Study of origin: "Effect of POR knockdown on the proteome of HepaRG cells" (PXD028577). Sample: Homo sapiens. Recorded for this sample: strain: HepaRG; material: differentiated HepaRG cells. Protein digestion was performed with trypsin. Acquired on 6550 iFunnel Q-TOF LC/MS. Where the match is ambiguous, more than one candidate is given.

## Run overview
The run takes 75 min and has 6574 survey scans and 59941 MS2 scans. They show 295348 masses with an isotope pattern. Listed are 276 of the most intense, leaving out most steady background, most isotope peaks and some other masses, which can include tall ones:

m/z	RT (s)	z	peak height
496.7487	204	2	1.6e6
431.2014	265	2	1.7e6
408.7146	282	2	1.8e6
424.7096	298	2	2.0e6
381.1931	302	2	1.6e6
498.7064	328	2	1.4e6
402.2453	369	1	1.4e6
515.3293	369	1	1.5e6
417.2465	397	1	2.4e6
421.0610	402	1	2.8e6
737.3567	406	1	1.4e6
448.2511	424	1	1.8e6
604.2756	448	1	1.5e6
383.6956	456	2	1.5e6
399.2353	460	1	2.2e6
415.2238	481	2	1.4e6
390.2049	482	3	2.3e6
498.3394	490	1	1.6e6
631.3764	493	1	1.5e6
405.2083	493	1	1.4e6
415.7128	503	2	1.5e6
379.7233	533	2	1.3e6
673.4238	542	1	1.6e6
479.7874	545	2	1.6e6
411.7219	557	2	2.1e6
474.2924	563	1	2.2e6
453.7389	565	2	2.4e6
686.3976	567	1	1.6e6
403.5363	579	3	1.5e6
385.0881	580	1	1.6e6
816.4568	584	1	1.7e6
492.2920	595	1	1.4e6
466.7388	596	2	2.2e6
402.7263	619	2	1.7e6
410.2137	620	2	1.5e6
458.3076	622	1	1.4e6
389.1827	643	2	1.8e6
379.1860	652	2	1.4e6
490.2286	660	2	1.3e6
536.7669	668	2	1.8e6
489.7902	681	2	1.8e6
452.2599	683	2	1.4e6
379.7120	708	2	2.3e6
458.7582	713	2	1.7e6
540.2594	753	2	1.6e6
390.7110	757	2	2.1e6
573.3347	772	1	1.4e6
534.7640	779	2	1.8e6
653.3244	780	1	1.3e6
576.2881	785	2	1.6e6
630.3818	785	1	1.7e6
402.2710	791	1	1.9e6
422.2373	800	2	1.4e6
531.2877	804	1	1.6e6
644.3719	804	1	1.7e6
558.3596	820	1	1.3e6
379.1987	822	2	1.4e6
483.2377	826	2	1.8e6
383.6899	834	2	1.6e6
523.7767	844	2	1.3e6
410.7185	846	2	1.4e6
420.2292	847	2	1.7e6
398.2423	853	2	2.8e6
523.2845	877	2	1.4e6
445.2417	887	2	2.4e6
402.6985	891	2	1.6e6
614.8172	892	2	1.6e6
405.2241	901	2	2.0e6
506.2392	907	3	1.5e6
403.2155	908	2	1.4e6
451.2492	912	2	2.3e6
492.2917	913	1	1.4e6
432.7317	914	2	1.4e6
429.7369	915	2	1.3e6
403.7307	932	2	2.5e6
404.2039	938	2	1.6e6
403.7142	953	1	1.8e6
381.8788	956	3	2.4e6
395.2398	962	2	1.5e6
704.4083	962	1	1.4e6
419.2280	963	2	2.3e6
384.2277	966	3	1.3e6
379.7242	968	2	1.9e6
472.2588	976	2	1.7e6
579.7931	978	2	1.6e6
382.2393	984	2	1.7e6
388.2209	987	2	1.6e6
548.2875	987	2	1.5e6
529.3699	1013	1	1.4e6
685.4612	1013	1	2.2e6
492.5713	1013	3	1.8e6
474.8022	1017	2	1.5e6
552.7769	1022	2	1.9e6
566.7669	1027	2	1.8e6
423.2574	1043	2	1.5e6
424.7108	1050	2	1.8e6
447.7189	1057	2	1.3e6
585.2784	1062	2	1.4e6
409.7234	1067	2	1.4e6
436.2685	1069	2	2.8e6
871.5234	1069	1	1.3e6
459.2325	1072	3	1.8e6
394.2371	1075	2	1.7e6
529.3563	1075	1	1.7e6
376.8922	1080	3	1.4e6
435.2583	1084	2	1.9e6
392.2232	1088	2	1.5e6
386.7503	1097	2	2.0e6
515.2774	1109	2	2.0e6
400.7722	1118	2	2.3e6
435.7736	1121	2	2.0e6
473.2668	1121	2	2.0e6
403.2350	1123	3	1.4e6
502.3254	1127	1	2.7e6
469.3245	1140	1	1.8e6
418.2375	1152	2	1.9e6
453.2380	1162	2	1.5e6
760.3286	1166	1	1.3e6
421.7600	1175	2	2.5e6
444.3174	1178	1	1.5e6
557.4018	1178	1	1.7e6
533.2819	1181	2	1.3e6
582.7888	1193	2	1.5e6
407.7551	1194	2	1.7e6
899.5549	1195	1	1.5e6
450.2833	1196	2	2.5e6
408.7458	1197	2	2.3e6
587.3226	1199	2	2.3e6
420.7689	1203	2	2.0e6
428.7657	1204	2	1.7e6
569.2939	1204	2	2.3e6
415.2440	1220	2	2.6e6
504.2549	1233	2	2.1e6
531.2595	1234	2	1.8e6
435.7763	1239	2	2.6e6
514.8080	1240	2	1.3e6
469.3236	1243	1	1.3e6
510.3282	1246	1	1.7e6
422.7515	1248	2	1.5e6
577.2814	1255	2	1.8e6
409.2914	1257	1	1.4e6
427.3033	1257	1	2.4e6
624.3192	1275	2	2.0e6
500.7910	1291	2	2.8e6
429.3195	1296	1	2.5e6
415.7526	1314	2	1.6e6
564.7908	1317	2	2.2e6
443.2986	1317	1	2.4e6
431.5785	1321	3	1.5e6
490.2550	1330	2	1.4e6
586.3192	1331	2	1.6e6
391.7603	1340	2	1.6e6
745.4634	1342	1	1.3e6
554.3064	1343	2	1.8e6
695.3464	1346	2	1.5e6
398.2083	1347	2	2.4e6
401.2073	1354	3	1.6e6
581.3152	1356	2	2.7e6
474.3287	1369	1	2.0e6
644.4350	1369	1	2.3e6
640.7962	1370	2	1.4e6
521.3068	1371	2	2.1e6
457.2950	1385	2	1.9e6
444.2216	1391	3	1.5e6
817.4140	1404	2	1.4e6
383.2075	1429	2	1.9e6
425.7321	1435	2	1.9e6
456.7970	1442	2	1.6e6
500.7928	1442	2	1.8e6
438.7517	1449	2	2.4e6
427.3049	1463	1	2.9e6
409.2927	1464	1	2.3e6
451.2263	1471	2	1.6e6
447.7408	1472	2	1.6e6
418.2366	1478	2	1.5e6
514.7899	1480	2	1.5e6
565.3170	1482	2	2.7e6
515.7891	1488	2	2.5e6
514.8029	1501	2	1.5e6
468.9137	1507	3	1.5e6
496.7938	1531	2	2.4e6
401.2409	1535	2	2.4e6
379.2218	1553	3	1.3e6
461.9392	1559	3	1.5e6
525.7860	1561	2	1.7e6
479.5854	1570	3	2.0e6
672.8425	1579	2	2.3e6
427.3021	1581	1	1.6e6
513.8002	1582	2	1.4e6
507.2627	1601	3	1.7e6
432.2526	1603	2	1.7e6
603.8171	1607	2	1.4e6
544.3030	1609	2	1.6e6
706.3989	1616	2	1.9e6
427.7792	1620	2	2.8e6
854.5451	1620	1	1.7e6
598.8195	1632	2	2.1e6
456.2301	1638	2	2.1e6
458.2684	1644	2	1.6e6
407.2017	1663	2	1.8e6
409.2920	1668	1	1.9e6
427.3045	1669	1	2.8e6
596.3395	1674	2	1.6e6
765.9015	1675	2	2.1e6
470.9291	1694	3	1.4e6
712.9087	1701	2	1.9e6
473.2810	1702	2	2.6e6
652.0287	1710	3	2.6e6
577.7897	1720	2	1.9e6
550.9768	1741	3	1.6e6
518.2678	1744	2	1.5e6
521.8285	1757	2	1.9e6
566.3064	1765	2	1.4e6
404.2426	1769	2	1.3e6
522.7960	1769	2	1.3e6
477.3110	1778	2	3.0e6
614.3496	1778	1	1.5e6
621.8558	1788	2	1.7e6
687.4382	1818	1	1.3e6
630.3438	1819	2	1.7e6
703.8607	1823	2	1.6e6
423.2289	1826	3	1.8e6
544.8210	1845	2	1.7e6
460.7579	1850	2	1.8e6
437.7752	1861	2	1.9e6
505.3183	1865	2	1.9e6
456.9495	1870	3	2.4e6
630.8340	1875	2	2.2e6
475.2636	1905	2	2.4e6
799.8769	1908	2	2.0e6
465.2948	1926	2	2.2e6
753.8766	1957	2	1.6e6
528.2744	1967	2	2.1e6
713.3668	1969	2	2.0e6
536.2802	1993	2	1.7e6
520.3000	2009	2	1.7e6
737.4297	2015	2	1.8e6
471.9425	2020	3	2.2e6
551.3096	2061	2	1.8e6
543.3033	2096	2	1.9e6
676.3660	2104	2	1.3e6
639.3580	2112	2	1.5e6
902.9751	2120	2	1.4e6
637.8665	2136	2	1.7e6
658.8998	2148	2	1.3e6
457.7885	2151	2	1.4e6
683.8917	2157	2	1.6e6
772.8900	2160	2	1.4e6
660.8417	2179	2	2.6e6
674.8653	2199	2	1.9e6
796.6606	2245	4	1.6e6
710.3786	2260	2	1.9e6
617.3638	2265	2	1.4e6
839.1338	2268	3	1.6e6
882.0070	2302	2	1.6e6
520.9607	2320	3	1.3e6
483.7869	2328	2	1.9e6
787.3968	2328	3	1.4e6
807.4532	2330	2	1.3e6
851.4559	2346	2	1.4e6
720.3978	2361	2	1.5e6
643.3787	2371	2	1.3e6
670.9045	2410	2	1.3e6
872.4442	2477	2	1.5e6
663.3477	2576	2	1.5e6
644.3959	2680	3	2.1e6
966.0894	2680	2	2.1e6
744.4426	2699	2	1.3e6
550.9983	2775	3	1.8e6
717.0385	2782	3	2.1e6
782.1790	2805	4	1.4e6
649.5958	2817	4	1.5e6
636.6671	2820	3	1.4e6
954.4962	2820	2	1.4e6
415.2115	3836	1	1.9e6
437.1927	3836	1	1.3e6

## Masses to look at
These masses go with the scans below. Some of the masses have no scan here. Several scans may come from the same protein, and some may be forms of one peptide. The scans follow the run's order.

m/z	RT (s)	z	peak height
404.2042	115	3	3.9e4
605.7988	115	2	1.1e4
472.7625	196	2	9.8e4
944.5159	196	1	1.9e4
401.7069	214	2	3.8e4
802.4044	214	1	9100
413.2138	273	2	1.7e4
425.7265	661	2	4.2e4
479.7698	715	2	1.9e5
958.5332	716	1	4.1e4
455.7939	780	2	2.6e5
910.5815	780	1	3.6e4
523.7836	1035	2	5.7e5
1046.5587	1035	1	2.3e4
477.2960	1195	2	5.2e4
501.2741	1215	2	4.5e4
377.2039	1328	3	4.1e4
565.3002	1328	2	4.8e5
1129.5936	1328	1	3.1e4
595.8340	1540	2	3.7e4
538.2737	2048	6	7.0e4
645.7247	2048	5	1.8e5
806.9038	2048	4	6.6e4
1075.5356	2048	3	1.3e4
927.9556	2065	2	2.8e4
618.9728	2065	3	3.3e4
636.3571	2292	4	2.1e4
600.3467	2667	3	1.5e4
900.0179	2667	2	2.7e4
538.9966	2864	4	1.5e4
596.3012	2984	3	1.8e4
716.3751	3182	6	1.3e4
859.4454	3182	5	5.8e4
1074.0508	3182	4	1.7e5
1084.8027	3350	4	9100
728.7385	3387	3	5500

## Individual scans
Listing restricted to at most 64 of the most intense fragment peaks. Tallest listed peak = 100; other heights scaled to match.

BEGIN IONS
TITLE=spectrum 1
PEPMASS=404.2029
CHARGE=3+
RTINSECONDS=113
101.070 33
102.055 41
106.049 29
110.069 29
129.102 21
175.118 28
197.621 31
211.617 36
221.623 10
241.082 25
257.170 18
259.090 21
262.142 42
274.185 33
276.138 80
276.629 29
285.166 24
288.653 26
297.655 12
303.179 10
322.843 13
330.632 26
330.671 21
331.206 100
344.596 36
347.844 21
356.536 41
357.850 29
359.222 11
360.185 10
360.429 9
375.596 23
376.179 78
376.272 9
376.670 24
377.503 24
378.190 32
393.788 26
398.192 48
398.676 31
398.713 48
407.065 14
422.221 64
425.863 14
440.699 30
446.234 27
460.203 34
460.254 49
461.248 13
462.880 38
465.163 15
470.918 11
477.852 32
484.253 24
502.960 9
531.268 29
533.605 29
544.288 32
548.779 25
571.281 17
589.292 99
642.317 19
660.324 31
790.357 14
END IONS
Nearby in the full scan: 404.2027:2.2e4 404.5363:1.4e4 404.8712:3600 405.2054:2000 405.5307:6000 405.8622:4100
Peak labels: 175.118 -> y_1 +R; 274.185 -> y_2 +V; 331.206 -> y_3 +G; 460.254 -> y_4 +E; 589.292 -> y_5 +E; 660.324 -> y_6 +A; 330.671 -> y_6 2+; 285.166 -> b_2 +RQ; 422.221 -> b_3 +H; 211.617 -> b_3 2+; 276.138 -> b_4 2+ +E; 376.179 -> b_6 2+ +AE; 440.699 -> b_7 2+ +E; 221.623 -> y_4-H2O 2+; 571.281 -> y_5-H2O; 642.317 -> y_6-H2O; 460.203 -> b_8-H2O 2+; 257.170 -> a_2; 398.192 -> precursor-H2O 3+; 241.082 -> int. EE-H2O; 259.090 -> int. EE; 101.070 -> immonium Q; 102.055 -> immonium E; 110.069 -> immonium H
Likeliest peptide: RQHEAEEGVR [high]
Source protein: Plectin (PLEC, Q15149)

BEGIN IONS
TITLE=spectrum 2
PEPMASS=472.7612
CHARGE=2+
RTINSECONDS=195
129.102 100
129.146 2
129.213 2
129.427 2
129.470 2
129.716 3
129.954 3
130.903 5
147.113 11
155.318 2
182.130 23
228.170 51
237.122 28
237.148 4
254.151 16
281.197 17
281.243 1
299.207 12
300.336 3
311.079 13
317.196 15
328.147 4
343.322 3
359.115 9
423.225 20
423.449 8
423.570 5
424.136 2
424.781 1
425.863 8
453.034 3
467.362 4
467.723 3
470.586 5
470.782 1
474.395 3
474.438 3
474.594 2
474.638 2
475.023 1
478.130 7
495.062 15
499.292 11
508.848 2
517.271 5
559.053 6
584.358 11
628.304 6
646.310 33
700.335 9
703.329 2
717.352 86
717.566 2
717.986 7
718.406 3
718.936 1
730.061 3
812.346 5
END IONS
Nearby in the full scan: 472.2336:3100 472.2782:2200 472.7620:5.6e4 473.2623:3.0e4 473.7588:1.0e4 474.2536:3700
Peak labels: 317.196 -> y_3 +AAR; 517.271 -> y_5 +AE; 646.310 -> y_6 +E; 717.352 -> y_7 +A; 423.225 -> y_8 2+ +K; 228.170 -> b_2 +VK; 299.207 -> b_3 +A; 499.292 -> b_5 +EA; 628.304 -> y_6-H2O; 700.335 -> y_7-NH3; 281.197 -> b_3-H2O
Likeliest peptide: VKAEAEAAR [high]
Source protein: Plectin (PLEC, Q15149)

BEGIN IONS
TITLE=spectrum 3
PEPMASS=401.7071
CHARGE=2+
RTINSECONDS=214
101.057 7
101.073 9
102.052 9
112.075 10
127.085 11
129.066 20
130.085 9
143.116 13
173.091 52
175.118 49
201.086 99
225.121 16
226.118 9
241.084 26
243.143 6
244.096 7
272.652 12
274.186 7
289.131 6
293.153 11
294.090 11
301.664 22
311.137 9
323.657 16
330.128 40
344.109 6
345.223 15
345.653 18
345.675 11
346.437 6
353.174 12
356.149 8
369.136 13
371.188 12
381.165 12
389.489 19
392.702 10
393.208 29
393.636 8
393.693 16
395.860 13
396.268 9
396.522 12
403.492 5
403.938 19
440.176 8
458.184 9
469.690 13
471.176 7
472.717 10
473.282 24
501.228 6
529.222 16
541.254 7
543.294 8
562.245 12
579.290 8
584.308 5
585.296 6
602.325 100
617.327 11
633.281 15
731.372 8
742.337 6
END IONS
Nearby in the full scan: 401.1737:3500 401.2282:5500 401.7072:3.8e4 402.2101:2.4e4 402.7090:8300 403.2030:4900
Peak labels: 175.118 -> y_1 +R; 274.186 -> y_2 +V; 345.223 -> y_3 +A; 473.282 -> y_4 +Q; 602.325 -> y_5 +E; 301.664 -> y_5 2+; 731.372 -> y_6 +E; 201.086 -> b_2 +AE; 330.128 -> b_3 +E; 458.184 -> b_4 +Q; 529.222 -> b_5 +A; 584.308 -> y_5-H2O; 585.296 -> y_5-NH3; 293.153 -> y_5-NH3 2+; 440.176 -> b_4-H2O; 173.091 -> a_2; 501.228 -> a_5; 392.702 -> precursor-H2O 2+
Likeliest peptide: AEEQAVR [high]
Source protein: Plectin (PLEC, Q15149)

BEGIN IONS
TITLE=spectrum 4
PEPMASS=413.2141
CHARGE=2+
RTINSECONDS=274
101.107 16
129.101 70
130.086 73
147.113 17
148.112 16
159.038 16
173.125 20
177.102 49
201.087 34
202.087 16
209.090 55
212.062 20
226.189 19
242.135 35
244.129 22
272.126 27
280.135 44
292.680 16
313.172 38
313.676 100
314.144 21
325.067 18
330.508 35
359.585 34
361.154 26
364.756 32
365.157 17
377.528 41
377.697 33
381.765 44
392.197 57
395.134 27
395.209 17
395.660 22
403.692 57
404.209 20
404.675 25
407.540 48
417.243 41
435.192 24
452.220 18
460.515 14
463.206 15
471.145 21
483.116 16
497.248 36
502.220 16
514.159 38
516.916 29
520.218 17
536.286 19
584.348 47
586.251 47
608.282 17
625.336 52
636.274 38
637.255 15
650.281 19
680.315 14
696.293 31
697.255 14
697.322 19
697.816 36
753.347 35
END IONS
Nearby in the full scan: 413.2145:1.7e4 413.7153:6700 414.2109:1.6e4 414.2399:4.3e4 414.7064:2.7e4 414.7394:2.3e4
Peak labels: 147.113 -> y_1 +K; 417.243 -> y_4 +AQA; 625.336 -> y_6 +AH; 313.172 -> y_6 2+; 377.697 -> y_7 2+ +E; 201.087 -> b_2 +AE; 272.126 -> b_3 +A; 608.282 -> b_6 +HAQ; 129.101 -> y_1-H2O; 130.086 -> y_1-NH3; 244.129 -> a_3; 404.209 -> precursor-H2O 2+; 101.107 -> immonium K
Likeliest peptide: AEAHAQAK [high]
Source protein: Plectin (PLEC, Q15149)

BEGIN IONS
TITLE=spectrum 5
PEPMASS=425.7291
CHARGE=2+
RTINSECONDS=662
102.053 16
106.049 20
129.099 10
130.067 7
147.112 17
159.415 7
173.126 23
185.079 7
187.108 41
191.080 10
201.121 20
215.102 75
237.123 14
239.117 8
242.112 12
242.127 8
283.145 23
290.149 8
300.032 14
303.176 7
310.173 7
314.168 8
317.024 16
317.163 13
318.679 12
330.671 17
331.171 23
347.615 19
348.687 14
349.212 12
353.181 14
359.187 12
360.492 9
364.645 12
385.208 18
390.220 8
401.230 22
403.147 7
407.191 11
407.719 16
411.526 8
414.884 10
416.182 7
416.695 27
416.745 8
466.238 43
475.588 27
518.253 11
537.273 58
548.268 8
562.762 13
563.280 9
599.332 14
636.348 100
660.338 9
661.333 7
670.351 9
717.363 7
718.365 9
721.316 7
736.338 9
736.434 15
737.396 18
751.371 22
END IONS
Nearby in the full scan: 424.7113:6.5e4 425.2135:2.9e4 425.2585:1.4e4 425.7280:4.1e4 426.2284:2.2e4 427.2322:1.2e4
Peak labels: 303.176 -> y_2 +QR; 466.238 -> y_3 +Y; 537.273 -> y_4 +A; 636.348 -> y_5 +V; 318.679 -> y_5 2+; 751.371 -> y_6 +D; 215.102 -> b_2 +VD; 314.168 -> b_3 +V; 385.208 -> b_4 +A; 548.268 -> b_5 +Y; 187.108 -> a_2
Likeliest peptide: VDVAYQR [fairly high]
Source protein: Plectin (PLEC, Q15149) (or a close relative)

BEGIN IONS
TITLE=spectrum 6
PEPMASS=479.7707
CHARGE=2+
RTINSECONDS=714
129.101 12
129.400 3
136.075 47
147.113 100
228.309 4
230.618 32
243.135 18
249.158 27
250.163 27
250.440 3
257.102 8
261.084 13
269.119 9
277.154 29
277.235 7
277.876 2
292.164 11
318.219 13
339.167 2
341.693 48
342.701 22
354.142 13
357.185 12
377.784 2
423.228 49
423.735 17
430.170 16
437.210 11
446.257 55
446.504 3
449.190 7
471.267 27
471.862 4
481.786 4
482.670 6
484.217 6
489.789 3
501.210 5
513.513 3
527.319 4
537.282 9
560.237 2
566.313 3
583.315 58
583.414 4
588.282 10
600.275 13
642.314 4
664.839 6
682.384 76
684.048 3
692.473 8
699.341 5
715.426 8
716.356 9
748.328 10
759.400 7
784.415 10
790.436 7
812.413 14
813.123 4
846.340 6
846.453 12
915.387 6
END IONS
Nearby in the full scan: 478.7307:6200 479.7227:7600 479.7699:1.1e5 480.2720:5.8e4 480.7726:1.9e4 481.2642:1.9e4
Peak labels: 147.113 -> y_1 +K; 446.257 -> y_4 +EAV; 583.315 -> y_5 +H; 292.164 -> y_5 2+; 682.384 -> y_6 +V; 341.693 -> y_6 2+; 423.228 -> y_7 2+ +Y; 277.154 -> b_2 +LY; 642.314 -> b_5 +VHE; 357.185 -> b_6 2+ +A; 129.101 -> y_1-H2O; 249.158 -> a_2; 471.267 -> precursor-NH3 2+; 437.210 -> int. VHEA; 136.075 -> immonium Y
Likeliest peptide: LYVHEAVK [high]
Source protein: Plectin (PLEC, Q15149)

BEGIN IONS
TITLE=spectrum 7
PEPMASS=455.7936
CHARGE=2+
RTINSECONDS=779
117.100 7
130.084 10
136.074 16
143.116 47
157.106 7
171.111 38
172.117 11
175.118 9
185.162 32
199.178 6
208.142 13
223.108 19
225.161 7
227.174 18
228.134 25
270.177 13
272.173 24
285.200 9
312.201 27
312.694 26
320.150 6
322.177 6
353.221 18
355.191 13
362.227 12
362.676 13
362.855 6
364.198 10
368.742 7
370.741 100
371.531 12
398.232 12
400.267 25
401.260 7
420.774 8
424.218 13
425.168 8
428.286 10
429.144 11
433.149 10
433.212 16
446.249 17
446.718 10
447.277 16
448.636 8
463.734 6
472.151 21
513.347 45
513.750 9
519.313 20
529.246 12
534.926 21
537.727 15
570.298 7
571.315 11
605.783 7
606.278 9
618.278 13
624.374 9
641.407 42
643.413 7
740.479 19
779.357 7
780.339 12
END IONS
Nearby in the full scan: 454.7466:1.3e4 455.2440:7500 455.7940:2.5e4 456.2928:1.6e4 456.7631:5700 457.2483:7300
Peak labels: 175.118 -> y_1 +R; 272.173 -> y_2 +P; 400.267 -> y_3 +K; 513.347 -> y_4 +L; 641.407 -> y_5 +Q; 740.479 -> y_6 +V; 370.741 -> y_6 2+; 171.111 -> b_2 +AV; 270.177 -> b_3 +V; 368.742 -> b_7 2+; 624.374 -> y_5-NH3; 312.694 -> y_5-NH3 2+; 362.227 -> y_6-NH3 2+; 143.116 -> a_2; 447.277 -> precursor-NH3 2+; 228.134 -> int. VQ
Likeliest peptide: AVVQLKPR [high]
Source protein: Plectin (PLEC, Q15149)

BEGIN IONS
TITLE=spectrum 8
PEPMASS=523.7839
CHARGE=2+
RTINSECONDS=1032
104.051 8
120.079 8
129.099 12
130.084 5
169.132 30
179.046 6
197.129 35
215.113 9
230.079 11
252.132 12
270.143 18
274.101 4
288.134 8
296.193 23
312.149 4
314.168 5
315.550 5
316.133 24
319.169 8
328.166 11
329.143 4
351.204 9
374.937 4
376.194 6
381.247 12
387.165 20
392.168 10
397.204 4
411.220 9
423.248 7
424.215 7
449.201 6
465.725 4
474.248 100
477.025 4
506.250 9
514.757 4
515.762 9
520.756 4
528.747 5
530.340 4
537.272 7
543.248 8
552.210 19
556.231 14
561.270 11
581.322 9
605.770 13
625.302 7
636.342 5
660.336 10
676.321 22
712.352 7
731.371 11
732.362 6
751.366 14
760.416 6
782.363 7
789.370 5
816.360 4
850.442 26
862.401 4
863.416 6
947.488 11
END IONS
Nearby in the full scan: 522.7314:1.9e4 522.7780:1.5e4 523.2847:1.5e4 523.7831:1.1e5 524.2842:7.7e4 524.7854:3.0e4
Against scan 5, this peptide measures about 196.11 Da heavier. Shared peaks include scan 5's y_4, y_5 and y_6. Moved by the same mass: that scan's b_2 to 411.220 (b_4 here), b_4 to 581.322 (b_6 here).
Peak labels: 537.272 -> y_4; 636.342 -> y_5 +V; 751.366 -> y_6 +D; 376.194 -> y_6 2+; 850.442 -> y_7 +V; 947.488 -> y_8 +P; 474.248 -> y_8 2+; 197.129 -> b_2 +VP; 296.193 -> b_3 +V; 411.220 -> b_4 +D; 581.322 -> b_6 +VA; 169.132 -> a_2; 314.168 -> int. VDV; 449.201 -> int. DVAY
Likeliest peptide: VPVDVAYQR [high]
Source protein: Plectin (PLEC, Q15149) (or a close relative)

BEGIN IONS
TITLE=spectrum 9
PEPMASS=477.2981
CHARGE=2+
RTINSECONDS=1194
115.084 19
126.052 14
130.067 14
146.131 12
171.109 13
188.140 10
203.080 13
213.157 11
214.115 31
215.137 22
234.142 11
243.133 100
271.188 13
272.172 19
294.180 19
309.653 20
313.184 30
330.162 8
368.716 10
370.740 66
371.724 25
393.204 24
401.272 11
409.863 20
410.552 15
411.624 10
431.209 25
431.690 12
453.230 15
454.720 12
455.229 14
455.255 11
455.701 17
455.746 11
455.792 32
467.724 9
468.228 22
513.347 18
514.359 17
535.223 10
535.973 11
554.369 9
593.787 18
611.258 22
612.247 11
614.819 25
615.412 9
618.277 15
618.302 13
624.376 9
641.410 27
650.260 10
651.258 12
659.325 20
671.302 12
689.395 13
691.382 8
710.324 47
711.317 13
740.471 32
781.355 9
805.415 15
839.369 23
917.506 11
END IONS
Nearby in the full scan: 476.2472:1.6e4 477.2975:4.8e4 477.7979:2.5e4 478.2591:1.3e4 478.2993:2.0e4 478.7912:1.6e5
Compared with scan 7, this peptide measures about 43.01 Da heavier. Shared peaks include scan 7's y_2, y_4, y_5, y_6 and y_6 2+. Moved by the same mass: that scan's b_2 to 214.115, b_3 to 313.184.
Peak labels: 272.172 -> y_2 +PR; 513.347 -> y_4 +LK; 641.410 -> y_5 +Q; 740.471 -> y_6 +V; 370.740 -> y_6 2+; 214.115 -> b_2 +[Carbamyl]-AV; 313.184 -> b_3 +V; 624.376 -> y_5-NH3
Likeliest peptide: [Carbamyl]-AVVQLKPR [medium]
Source protein: Plectin (PLEC, Q15149), if the peptide is right

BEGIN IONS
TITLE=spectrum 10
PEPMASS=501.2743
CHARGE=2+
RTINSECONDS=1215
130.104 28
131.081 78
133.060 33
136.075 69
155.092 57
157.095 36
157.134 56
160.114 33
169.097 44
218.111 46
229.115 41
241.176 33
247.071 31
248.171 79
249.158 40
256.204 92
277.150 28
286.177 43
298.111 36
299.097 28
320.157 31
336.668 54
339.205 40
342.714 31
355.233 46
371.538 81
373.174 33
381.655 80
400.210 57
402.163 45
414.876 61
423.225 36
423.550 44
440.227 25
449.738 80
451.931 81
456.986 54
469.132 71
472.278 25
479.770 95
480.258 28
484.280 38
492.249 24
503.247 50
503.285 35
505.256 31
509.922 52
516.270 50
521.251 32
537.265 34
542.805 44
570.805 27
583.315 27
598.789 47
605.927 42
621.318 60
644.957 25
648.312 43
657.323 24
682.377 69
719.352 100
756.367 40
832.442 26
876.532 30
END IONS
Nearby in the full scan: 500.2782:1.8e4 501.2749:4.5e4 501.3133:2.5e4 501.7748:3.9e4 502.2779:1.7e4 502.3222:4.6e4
Peak labels: 583.315 -> y_5; 682.377 -> y_6 +V; 423.225 -> y_7 2+ +Y; 157.095 -> b_1 +[Carbamyl]-L; 320.157 -> b_2 +Y; 756.367 -> b_6; 136.075 -> immonium Y
Likeliest peptide: [Carbamyl]-LYVHEAVK [very low]
Source protein: Plectin (PLEC, Q15149), if the peptide is right

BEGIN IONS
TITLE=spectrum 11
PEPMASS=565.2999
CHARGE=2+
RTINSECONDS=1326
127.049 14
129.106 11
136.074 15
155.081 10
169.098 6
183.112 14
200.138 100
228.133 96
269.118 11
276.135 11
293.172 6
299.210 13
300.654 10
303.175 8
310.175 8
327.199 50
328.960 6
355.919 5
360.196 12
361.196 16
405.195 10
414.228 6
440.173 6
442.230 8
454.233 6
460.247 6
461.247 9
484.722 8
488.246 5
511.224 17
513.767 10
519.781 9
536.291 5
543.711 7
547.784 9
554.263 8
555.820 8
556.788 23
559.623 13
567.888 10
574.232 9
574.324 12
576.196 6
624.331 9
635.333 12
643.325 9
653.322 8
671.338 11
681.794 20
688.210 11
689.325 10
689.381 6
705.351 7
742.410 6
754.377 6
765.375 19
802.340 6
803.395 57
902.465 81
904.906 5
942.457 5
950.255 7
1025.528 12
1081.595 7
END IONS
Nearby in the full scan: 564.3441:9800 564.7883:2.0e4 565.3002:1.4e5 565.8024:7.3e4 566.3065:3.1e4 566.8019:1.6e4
Peak labels: 303.175 -> y_2 +QR; 360.196 -> y_3 +G; 461.247 -> y_4 +T; 574.324 -> y_5 +I; 803.395 -> y_7 +DN; 902.465 -> y_8 +V; 228.133 -> b_2 +NL; 327.199 -> b_3 +V; 442.230 -> b_4 +D; 671.338 -> y_6-NH3; 310.175 -> b_3-NH3; 200.138 -> a_2; 299.210 -> a_3; 556.788 -> precursor-NH3 2+
Likeliest peptide: NLVDNITGQR [high]
Source protein: Plectin (PLEC, Q15149)

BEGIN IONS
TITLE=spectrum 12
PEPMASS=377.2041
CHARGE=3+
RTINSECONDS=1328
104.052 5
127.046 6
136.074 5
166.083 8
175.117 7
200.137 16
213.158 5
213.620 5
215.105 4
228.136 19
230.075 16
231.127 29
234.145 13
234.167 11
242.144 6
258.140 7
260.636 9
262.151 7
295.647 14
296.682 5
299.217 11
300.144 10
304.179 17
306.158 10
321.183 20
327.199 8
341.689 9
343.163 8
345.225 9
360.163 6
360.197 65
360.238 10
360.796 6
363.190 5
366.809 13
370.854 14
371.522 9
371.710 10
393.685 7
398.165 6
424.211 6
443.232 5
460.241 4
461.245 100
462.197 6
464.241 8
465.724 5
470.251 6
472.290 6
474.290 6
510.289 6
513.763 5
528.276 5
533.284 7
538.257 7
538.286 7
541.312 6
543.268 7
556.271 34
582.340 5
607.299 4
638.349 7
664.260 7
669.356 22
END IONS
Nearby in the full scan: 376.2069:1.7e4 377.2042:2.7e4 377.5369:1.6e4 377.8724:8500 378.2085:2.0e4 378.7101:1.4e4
The same neutral mass as scan 11, at another charge and at about the same time. The peaks in common include scan 11's b_2, b_3, y_3 and y_4.
Peak labels: 175.117 -> y_1 +R; 360.197 -> y_3 +GQ; 461.245 -> y_4 +T; 231.127 -> y_4 2+; 228.136 -> b_2 +NL; 327.199 -> b_3 +V; 556.271 -> b_5 +DN; 669.356 -> b_6 +I; 443.232 -> y_4-H2O; 393.685 -> y_7-NH3 2+; 538.257 -> b_5-H2O; 200.137 -> a_2; 528.276 -> a_5; 371.522 -> precursor-NH3 3+; 213.158 -> int. LV; 230.075 -> int. DN
Likeliest peptide: NLVDNITGQR [high]
Source protein: Plectin (PLEC, Q15149)

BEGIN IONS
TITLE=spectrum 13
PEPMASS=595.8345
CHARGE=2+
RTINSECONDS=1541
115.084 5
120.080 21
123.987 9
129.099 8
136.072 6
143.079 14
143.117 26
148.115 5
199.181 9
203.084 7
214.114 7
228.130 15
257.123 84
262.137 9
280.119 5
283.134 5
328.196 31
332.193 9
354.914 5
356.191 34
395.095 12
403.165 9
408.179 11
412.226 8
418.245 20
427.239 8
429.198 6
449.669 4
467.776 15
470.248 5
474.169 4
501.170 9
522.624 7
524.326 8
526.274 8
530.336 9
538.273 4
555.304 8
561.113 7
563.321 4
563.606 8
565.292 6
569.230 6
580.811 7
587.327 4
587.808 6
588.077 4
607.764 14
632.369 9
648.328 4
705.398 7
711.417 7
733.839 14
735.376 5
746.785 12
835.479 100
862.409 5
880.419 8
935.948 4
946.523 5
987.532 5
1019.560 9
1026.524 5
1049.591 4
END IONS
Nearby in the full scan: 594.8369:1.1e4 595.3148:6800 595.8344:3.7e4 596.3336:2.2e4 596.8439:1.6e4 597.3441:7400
Peak labels: 412.226 -> y_4; 526.274 -> y_6 +GG; 835.479 -> y_9 +PVI; 418.245 -> y_9 2+; 467.776 -> y_10 2+ +V; 143.079 -> b_1 +[Carbamyl]-V; 257.123 -> b_2 +N; 356.191 -> b_3 +V; 987.532 -> b_10; 705.398 -> b_7-NH3; 1026.524 -> b_11-H2O; 115.084 -> a_1; 328.196 -> a_3; 587.327 -> precursor-NH3 2+
Likeliest peptide: [Carbamyl]-VNVPVIGGHAGK [medium]
Source protein: Malate dehydrogenase, mitochondrial (MDH2, P40926), if the peptide is right

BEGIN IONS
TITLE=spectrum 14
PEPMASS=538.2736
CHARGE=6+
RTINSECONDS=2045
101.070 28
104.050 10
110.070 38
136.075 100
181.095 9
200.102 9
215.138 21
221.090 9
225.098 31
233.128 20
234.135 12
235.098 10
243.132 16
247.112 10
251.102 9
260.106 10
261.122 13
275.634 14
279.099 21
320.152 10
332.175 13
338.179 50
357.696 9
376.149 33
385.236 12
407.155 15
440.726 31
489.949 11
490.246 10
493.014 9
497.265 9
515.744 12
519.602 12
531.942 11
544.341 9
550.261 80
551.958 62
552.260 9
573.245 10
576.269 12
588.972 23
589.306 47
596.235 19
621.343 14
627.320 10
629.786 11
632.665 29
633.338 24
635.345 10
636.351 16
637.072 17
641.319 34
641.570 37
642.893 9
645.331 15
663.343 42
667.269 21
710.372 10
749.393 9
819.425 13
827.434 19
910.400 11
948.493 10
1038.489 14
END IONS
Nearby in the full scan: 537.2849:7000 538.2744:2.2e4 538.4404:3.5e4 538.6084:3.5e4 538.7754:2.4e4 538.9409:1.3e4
Peak labels: 621.343 -> y_5; 749.393 -> y_6 +Q; 440.726 -> y_7 2+ +M; 497.265 -> y_8 2+ +I; 710.372 -> y_12 2+; 519.602 -> y_13 3+ +H; 827.434 -> y_14 2+ +P; 551.958 -> y_14 3+; 948.493 -> y_16 2+ +LE; 632.665 -> y_16 3+; 225.098 -> b_2 +HS; 338.179 -> b_3 +L; 550.261 -> b_5 +PD; 275.634 -> b_5 2+; 663.343 -> b_6 +L; 332.175 -> b_6 2+; 1038.489 -> b_9 +PYD; 629.786 -> b_11 2+ +YG; 490.246 -> y_4-H2O; 645.331 -> b_6-H2O; 635.345 -> a_6; 200.102 -> int. AQ; 215.138 -> int. LE-CO; 221.090 -> int. YG; 233.128 -> int. PY-CO; 243.132 -> int. LE; 260.106 -> int. MQ; 261.122 -> int. PY; 376.149 -> int. PYD; 407.155 -> int. DYGA; 596.235 -> int. PYDYG; 667.269 -> int. PYDYGA; 101.070 -> immonium Q; 104.050 -> immonium M; 110.070 -> immonium H; 136.075 -> immonium Y
Likeliest peptide: HSLPDLPYDYGALEPHINAQIMQLHHSK [high]
Source protein: Superoxide dismutase [Mn], mitochondrial (SOD2, P04179)

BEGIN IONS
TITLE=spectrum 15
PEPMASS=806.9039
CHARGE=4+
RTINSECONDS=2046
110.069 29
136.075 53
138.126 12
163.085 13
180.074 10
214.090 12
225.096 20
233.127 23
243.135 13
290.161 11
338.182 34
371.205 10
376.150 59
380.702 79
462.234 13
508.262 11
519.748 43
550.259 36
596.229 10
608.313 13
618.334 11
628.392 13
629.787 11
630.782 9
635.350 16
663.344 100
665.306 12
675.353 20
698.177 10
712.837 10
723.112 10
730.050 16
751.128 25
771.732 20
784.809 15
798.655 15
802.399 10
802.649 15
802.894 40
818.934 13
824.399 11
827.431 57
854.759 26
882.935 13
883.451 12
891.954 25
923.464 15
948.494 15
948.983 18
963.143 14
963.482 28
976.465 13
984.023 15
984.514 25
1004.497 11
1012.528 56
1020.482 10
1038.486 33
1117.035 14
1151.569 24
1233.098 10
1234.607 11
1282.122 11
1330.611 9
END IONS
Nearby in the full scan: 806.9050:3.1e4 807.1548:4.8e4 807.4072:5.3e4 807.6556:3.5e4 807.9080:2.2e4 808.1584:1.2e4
The same neutral mass as scan 14, at another charge and at about the same time. Shared peaks include that scan's b_2, b_3, b_5, b_6, b_9, b_11 2+, y_14 2+ and y_16 2+.
Peak labels: 371.205 -> y_3 +HSK; 508.262 -> y_4 +H; 827.431 -> y_14 2+; 891.954 -> y_15 2+ +E; 948.494 -> y_16 2+ +L; 984.023 -> y_17 2+ +A; 1012.528 -> y_18 2+ +G; 675.353 -> y_18 3+; 1151.569 -> y_20 2+ +DY; 1233.098 -> y_21 2+ +Y; 854.759 -> y_22 3+ +P; 963.143 -> y_25 3+ +PDL; 225.096 -> b_2 +HS; 338.182 -> b_3 +L; 550.259 -> b_5 +PD; 663.344 -> b_6 +L; 380.702 -> b_7 2+ +P; 923.464 -> b_8 +Y; 462.234 -> b_8 2+; 1038.486 -> b_9 +D; 519.748 -> b_9 2+; 629.787 -> b_11 2+ +YG; 665.306 -> b_12 2+ +A; 883.451 -> y_15-NH3 2+; 1020.482 -> b_9-H2O; 712.837 -> b_13-H2O 2+; 635.350 -> a_6; 802.399 -> precursor-H2O 4+; 802.649 -> precursor-NH3 4+; 243.135 -> int. LE; 376.150 -> int. PYD; 596.229 -> int. PYDYG; 110.069 -> immonium H; 136.075 -> immonium Y; 802.894 -> precursor-NH3 4+ isotope; 963.482 -> y_25 3+ isotope
Likeliest peptide: HSLPDLPYDYGALEPHINAQIMQLHHSK [high]
Source protein: Superoxide dismutase [Mn], mitochondrial (SOD2, P04179)

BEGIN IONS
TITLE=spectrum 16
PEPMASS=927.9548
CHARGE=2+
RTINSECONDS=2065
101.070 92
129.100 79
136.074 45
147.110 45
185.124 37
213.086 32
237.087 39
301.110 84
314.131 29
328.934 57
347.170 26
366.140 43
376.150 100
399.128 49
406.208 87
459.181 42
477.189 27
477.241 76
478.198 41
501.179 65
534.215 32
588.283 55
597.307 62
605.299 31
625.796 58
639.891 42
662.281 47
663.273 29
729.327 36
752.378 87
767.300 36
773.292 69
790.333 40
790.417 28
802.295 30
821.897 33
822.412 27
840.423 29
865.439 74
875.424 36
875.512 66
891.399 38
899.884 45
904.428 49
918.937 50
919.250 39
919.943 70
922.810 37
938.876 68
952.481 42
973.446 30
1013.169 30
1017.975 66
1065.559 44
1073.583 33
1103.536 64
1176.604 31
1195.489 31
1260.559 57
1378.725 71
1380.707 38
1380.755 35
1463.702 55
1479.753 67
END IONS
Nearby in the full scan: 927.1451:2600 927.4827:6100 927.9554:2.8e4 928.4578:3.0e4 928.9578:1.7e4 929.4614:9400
Peak labels: 147.110 -> y_1 +K; 406.208 -> y_3 +MQ; 477.241 -> y_4 +A; 605.299 -> y_5 +Q; 752.378 -> y_6 +F; 865.439 -> y_7 +L; 952.481 -> y_8 +S; 1065.559 -> y_9 +I; 597.307 -> y_10 2+ +Q; 1378.725 -> y_12 +GQ; 1479.753 -> y_13 +T; 821.897 -> y_14 2+ +Y; 213.086 -> b_2 +DP; 376.150 -> b_3 +Y; 477.189 -> b_4 +T; 534.215 -> b_5 +G; 662.281 -> b_6 +Q; 790.333 -> b_7 +Q; 1103.536 -> b_10 +ISL; 129.100 -> y_1-H2O; 588.283 -> y_5-NH3; 1176.604 -> y_10-NH3; 459.181 -> b_4-H2O; 773.292 -> b_7-NH3; 918.937 -> precursor-H2O 2+; 347.170 -> int. FQA; 101.070 -> immonium Q; 136.074 -> immonium Y
Likeliest peptide: DPYTGQQISLFQAMQK [high]
Source protein: Plectin (PLEC, Q15149) (or a close relative)

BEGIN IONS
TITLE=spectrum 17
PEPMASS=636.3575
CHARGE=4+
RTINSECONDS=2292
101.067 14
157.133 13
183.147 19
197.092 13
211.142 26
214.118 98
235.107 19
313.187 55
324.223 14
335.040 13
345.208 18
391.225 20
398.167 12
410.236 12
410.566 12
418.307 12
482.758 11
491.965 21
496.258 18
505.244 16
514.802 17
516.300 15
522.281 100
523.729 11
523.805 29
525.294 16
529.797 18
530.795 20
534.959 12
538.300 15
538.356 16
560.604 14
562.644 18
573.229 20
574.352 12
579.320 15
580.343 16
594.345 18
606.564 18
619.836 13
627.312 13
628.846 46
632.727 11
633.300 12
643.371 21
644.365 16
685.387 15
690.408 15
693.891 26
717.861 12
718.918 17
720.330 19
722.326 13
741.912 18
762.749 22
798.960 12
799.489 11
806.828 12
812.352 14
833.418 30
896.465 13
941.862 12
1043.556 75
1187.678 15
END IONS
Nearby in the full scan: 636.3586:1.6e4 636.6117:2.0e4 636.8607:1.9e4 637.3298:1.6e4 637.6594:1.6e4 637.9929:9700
Peak labels: no assignments
Likeliest peptide: unidentified

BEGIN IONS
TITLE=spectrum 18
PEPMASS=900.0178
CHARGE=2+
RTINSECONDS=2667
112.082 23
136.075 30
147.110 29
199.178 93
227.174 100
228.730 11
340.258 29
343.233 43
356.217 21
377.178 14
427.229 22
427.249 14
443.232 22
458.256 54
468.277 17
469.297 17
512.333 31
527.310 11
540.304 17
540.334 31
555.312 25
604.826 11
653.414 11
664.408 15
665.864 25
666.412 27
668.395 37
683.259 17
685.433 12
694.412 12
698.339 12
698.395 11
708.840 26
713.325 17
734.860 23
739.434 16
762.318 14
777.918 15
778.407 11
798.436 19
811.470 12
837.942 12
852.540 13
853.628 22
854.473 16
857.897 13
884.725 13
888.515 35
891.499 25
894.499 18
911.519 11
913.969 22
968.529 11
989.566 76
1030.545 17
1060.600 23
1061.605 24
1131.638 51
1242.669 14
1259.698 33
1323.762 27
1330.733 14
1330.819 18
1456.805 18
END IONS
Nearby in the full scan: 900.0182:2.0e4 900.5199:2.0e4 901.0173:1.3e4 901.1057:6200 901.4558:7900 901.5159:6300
Peak labels: 147.110 -> y_1 +K; 343.233 -> y_3 +PV; 458.256 -> y_4 +D; 888.515 -> y_8; 989.566 -> y_9 +T; 1060.600 -> y_10 +A; 1131.638 -> y_11 +A; 1259.698 -> y_12 +Q; 1330.733 -> y_13 +A; 665.864 -> y_13 2+; 227.174 -> b_2 +LL; 340.258 -> b_3 +L; 469.297 -> b_4 +E; 540.334 -> b_5 +A; 668.395 -> b_6 +Q; 739.434 -> b_7 +A; 911.519 -> b_9 +AT; 968.529 -> b_10 +G; 1456.805 -> b_14; 666.412 -> y_6-H2O; 1242.669 -> y_12-NH3; 777.918 -> y_15-H2O 2+; 778.407 -> y_15-NH3 2+; 894.499 -> b_9-NH3; 1323.762 -> b_13-H2O; 199.178 -> a_2; 891.499 -> precursor-NH3 2+; 356.217 -> int. LLE; 377.178 -> int. ATGF; 1061.605 -> y_10 isotope
Likeliest peptide: LLLEAQAATGFLLDPVK [high]
Source protein: Plectin (PLEC, Q15149)

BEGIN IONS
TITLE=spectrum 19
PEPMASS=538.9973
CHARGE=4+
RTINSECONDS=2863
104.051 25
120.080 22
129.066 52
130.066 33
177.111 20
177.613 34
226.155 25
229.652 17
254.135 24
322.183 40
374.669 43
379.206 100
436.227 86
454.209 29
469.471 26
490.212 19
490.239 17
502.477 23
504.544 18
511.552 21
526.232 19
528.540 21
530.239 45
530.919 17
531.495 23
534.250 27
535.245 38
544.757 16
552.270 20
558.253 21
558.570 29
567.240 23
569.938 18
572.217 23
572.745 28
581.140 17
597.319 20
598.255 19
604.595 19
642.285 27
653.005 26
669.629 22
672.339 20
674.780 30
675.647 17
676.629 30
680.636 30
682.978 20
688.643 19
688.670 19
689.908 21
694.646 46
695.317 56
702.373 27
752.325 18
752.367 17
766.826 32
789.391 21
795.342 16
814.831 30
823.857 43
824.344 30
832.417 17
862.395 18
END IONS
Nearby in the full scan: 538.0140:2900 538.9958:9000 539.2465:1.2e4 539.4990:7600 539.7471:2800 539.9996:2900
Peak labels: 322.183 -> y_2 +FR; 379.206 -> y_3 +G; 436.227 -> y_4 +G; 254.135 -> y_5 2+ +A; 129.066 -> b_2 +AG; 490.239 -> y_5-NH3; 374.669 -> y_8-NH3 2+; 104.051 -> immonium M; 120.080 -> immonium F
Likeliest peptide: AGTLSITEFADMLSGNAGGFR + a potassium ion in place of a proton (+37.956 Da) (site open) [very low]
Source protein: Plectin (PLEC, Q15149), if the peptide is right

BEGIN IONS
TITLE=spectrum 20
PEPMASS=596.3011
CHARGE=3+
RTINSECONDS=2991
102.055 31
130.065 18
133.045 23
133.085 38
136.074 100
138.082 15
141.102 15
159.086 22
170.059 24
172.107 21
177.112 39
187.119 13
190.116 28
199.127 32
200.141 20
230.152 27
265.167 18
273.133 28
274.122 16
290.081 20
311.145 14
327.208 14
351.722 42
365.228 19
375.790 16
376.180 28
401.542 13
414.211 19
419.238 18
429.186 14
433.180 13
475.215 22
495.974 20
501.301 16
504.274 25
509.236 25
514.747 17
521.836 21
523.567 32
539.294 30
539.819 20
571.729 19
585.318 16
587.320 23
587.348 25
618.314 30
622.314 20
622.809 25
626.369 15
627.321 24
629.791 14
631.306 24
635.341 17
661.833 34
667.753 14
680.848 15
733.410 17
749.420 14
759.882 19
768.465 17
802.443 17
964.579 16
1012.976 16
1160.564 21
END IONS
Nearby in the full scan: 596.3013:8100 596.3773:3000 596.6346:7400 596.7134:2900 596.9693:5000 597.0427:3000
Peak labels: 504.274 -> y_4; 618.314 -> y_5 +N; 1160.564 -> y_9; 414.211 -> b_3 +[Carbamyl]-AIW; 627.321 -> b_5 +NV; 200.141 -> a_2; 102.055 -> immonium E
Likeliest peptide: [Carbamyl]-AIWNVINWENVTER [low]
Source protein: Superoxide dismutase [Mn], mitochondrial (SOD2, P04179), if the peptide is right

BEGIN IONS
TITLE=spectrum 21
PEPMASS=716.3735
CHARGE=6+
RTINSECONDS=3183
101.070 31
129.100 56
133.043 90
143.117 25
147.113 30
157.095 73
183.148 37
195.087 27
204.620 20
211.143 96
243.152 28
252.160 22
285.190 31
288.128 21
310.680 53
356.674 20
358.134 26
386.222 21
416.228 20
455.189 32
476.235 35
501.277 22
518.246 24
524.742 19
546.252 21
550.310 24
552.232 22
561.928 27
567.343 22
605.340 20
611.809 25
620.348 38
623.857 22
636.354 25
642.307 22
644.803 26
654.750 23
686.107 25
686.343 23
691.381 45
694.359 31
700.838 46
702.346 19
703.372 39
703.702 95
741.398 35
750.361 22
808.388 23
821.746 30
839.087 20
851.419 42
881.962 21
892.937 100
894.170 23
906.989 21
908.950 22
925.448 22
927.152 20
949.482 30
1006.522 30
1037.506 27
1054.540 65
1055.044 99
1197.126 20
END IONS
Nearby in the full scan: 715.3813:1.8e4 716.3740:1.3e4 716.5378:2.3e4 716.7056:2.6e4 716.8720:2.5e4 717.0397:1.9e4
Peak labels: 147.113 -> y_1 +K; 700.838 -> y_10 2+; 750.361 -> y_11 2+ +V; 892.937 -> y_14 2+ +GID; 949.482 -> y_15 2+ +L; 1054.540 -> y_17 2+ +PL; 703.372 -> y_17 3+; 195.087 -> b_2 +GH; 620.348 -> b_6; 310.680 -> b_6 2+; 691.381 -> b_7 +A; 851.419 -> b_8 +C[Carbamidomethyl]; 644.803 -> b_12-NH3 2+; 358.134 -> int. NQD; 455.189 -> int. PNQD; 101.070 -> immonium Q; 133.043 -> immonium C(cam); 703.702 -> y_17 3+ isotope; 1055.044 -> y_17 2+ isotope
Likeliest peptide: GHLQIAAC[Carbamidomethyl]PNQDPLQGTTGLIPLLGIDVWEHAYYLQYK [fairly high]
Source protein: Superoxide dismutase [Mn], mitochondrial (SOD2, P04179)

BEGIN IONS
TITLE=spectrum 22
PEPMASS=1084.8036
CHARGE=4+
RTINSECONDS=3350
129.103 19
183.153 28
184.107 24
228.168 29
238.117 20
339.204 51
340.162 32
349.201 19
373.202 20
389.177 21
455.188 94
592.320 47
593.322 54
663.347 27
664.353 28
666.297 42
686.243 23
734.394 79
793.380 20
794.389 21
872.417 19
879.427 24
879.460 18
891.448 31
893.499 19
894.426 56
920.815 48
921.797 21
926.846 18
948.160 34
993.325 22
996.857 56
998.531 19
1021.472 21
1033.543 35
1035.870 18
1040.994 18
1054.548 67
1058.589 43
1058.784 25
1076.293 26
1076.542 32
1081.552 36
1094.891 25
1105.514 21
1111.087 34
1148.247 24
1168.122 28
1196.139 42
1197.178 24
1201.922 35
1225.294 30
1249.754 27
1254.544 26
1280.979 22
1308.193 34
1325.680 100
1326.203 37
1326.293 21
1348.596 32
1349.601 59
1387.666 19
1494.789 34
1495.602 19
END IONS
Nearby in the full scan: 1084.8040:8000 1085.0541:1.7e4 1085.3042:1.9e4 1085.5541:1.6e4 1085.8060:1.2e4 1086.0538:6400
Peak labels: no assignments
Likeliest peptide: no peptide assigned

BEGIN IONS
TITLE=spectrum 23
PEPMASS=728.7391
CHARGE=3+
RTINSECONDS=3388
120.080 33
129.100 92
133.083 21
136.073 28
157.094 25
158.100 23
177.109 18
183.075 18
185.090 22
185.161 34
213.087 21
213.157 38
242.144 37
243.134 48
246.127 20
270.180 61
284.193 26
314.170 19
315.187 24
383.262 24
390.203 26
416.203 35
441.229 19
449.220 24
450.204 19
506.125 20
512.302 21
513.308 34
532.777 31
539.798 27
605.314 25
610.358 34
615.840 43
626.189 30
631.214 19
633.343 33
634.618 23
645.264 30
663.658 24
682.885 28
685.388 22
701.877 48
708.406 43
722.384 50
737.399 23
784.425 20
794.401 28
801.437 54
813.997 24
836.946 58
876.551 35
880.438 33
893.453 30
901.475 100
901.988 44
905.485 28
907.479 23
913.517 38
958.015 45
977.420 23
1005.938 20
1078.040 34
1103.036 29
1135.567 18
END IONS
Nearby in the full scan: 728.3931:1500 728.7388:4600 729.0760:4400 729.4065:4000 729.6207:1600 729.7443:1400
Peak labels: 685.388 -> y_6; 913.517 -> y_8 +LD; 615.840 -> y_11 2+ +GFL; 701.877 -> y_13 2+ +AT; 737.399 -> y_14 2+ +A; 801.437 -> y_15 2+ +Q; 836.946 -> y_16 2+ +A; 901.475 -> y_17 2+ +E; 958.015 -> y_18 2+ +L; 157.094 -> b_1 +[Carbamyl]-L; 270.180 -> b_2 +L; 383.262 -> b_3 +L; 512.302 -> b_4 +E; 129.100 -> a_1; 314.170 -> int. LEA; 120.080 -> immonium F
Likeliest peptide: [Carbamyl]-LLLEAQAATGFLLDPVKGER [medium]
Source protein: Plectin (PLEC, Q15149), if the peptide is right

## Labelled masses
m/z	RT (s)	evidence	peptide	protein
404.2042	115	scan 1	RQHEAEEGVR	PLEC
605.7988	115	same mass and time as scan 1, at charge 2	RQHEAEEGVR	PLEC
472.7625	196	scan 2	VKAEAEAAR	PLEC
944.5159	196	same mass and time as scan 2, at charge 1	VKAEAEAAR	PLEC
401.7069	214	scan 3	AEEQAVR	PLEC
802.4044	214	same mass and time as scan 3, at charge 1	AEEQAVR	PLEC
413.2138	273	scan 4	AEAHAQAK	PLEC
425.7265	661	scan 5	VDVAYQR	PLEC (or a close relative)
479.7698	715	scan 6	LYVHEAVK	PLEC
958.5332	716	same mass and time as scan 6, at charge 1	LYVHEAVK	PLEC
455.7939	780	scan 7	AVVQLKPR	PLEC
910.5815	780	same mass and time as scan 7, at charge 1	AVVQLKPR	PLEC
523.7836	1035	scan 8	VPVDVAYQR	PLEC (or a close relative)
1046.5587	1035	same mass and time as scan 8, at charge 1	VPVDVAYQR	PLEC (or a close relative)
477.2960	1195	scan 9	[Carbamyl]-AVVQLKPR (uncertain)	PLEC, if the peptide is right
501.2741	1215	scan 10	[Carbamyl]-LYVHEAVK (only a guess)	PLEC, if the peptide is right
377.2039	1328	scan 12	NLVDNITGQR	PLEC
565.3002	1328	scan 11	NLVDNITGQR	PLEC
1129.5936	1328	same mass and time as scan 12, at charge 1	NLVDNITGQR	PLEC
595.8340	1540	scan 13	[Carbamyl]-VNVPVIGGHAGK (uncertain)	MDH2, if the peptide is right
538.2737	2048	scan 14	HSLPDLPYDYGALEPHINAQIMQLHHSK	SOD2
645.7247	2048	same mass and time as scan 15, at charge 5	HSLPDLPYDYGALEPHINAQIMQLHHSK	SOD2
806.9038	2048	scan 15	HSLPDLPYDYGALEPHINAQIMQLHHSK	SOD2
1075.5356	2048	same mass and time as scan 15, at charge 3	HSLPDLPYDYGALEPHINAQIMQLHHSK	SOD2
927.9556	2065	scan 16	DPYTGQQISLFQAMQK	PLEC (or a close relative)
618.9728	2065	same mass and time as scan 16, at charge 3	DPYTGQQISLFQAMQK	PLEC (or a close relative)
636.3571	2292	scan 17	no label	-
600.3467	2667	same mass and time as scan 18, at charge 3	LLLEAQAATGFLLDPVK	PLEC
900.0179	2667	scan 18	LLLEAQAATGFLLDPVK	PLEC
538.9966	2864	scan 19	AGTLSITEFADMLSGNAGGFR with a potassium ion in place of a proton (+37.956 Da) (unlocalised) (only a guess)	PLEC, if the peptide is right
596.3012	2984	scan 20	[Carbamyl]-AIWNVINWENVTER (only a guess)	SOD2, if the peptide is right
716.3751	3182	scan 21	GHLQIAAC[Carbamidomethyl]PNQDPLQGTTGLIPLLGIDVWEHAYYLQYK	SOD2
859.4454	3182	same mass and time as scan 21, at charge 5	GHLQIAAC[Carbamidomethyl]PNQDPLQGTTGLIPLLGIDVWEHAYYLQYK	SOD2
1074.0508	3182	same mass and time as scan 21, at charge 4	GHLQIAAC[Carbamidomethyl]PNQDPLQGTTGLIPLLGIDVWEHAYYLQYK	SOD2
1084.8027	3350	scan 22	no label	-
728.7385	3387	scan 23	[Carbamyl]-LLLEAQAATGFLLDPVKGER (uncertain)	PLEC, if the peptide is right

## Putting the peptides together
- Scans 1, 2, 3, 4, 5, 6, 7, 8, 11, 12, 16 and 18: 11 peptides of Plectin (PLEC, Q15149). These scans cover residues 927-934, 1513-1520, 1658-1666, 1816-1822, 2695-2704, 2916-2931, 3544-3551, 3620-3628, 3859-3875 and 4438-4447 of its 4684 residues. 3 of the peptides could also come from a close relative. Scans 9, 10, 19 and 23 may belong here too.
- Scans 14, 15 and 21: 2 peptides of Superoxide dismutase [Mn], mitochondrial (SOD2, P04179). These scans cover residues 26-53 and 157-194 of its 222 residues. Scan 20 may belong here too.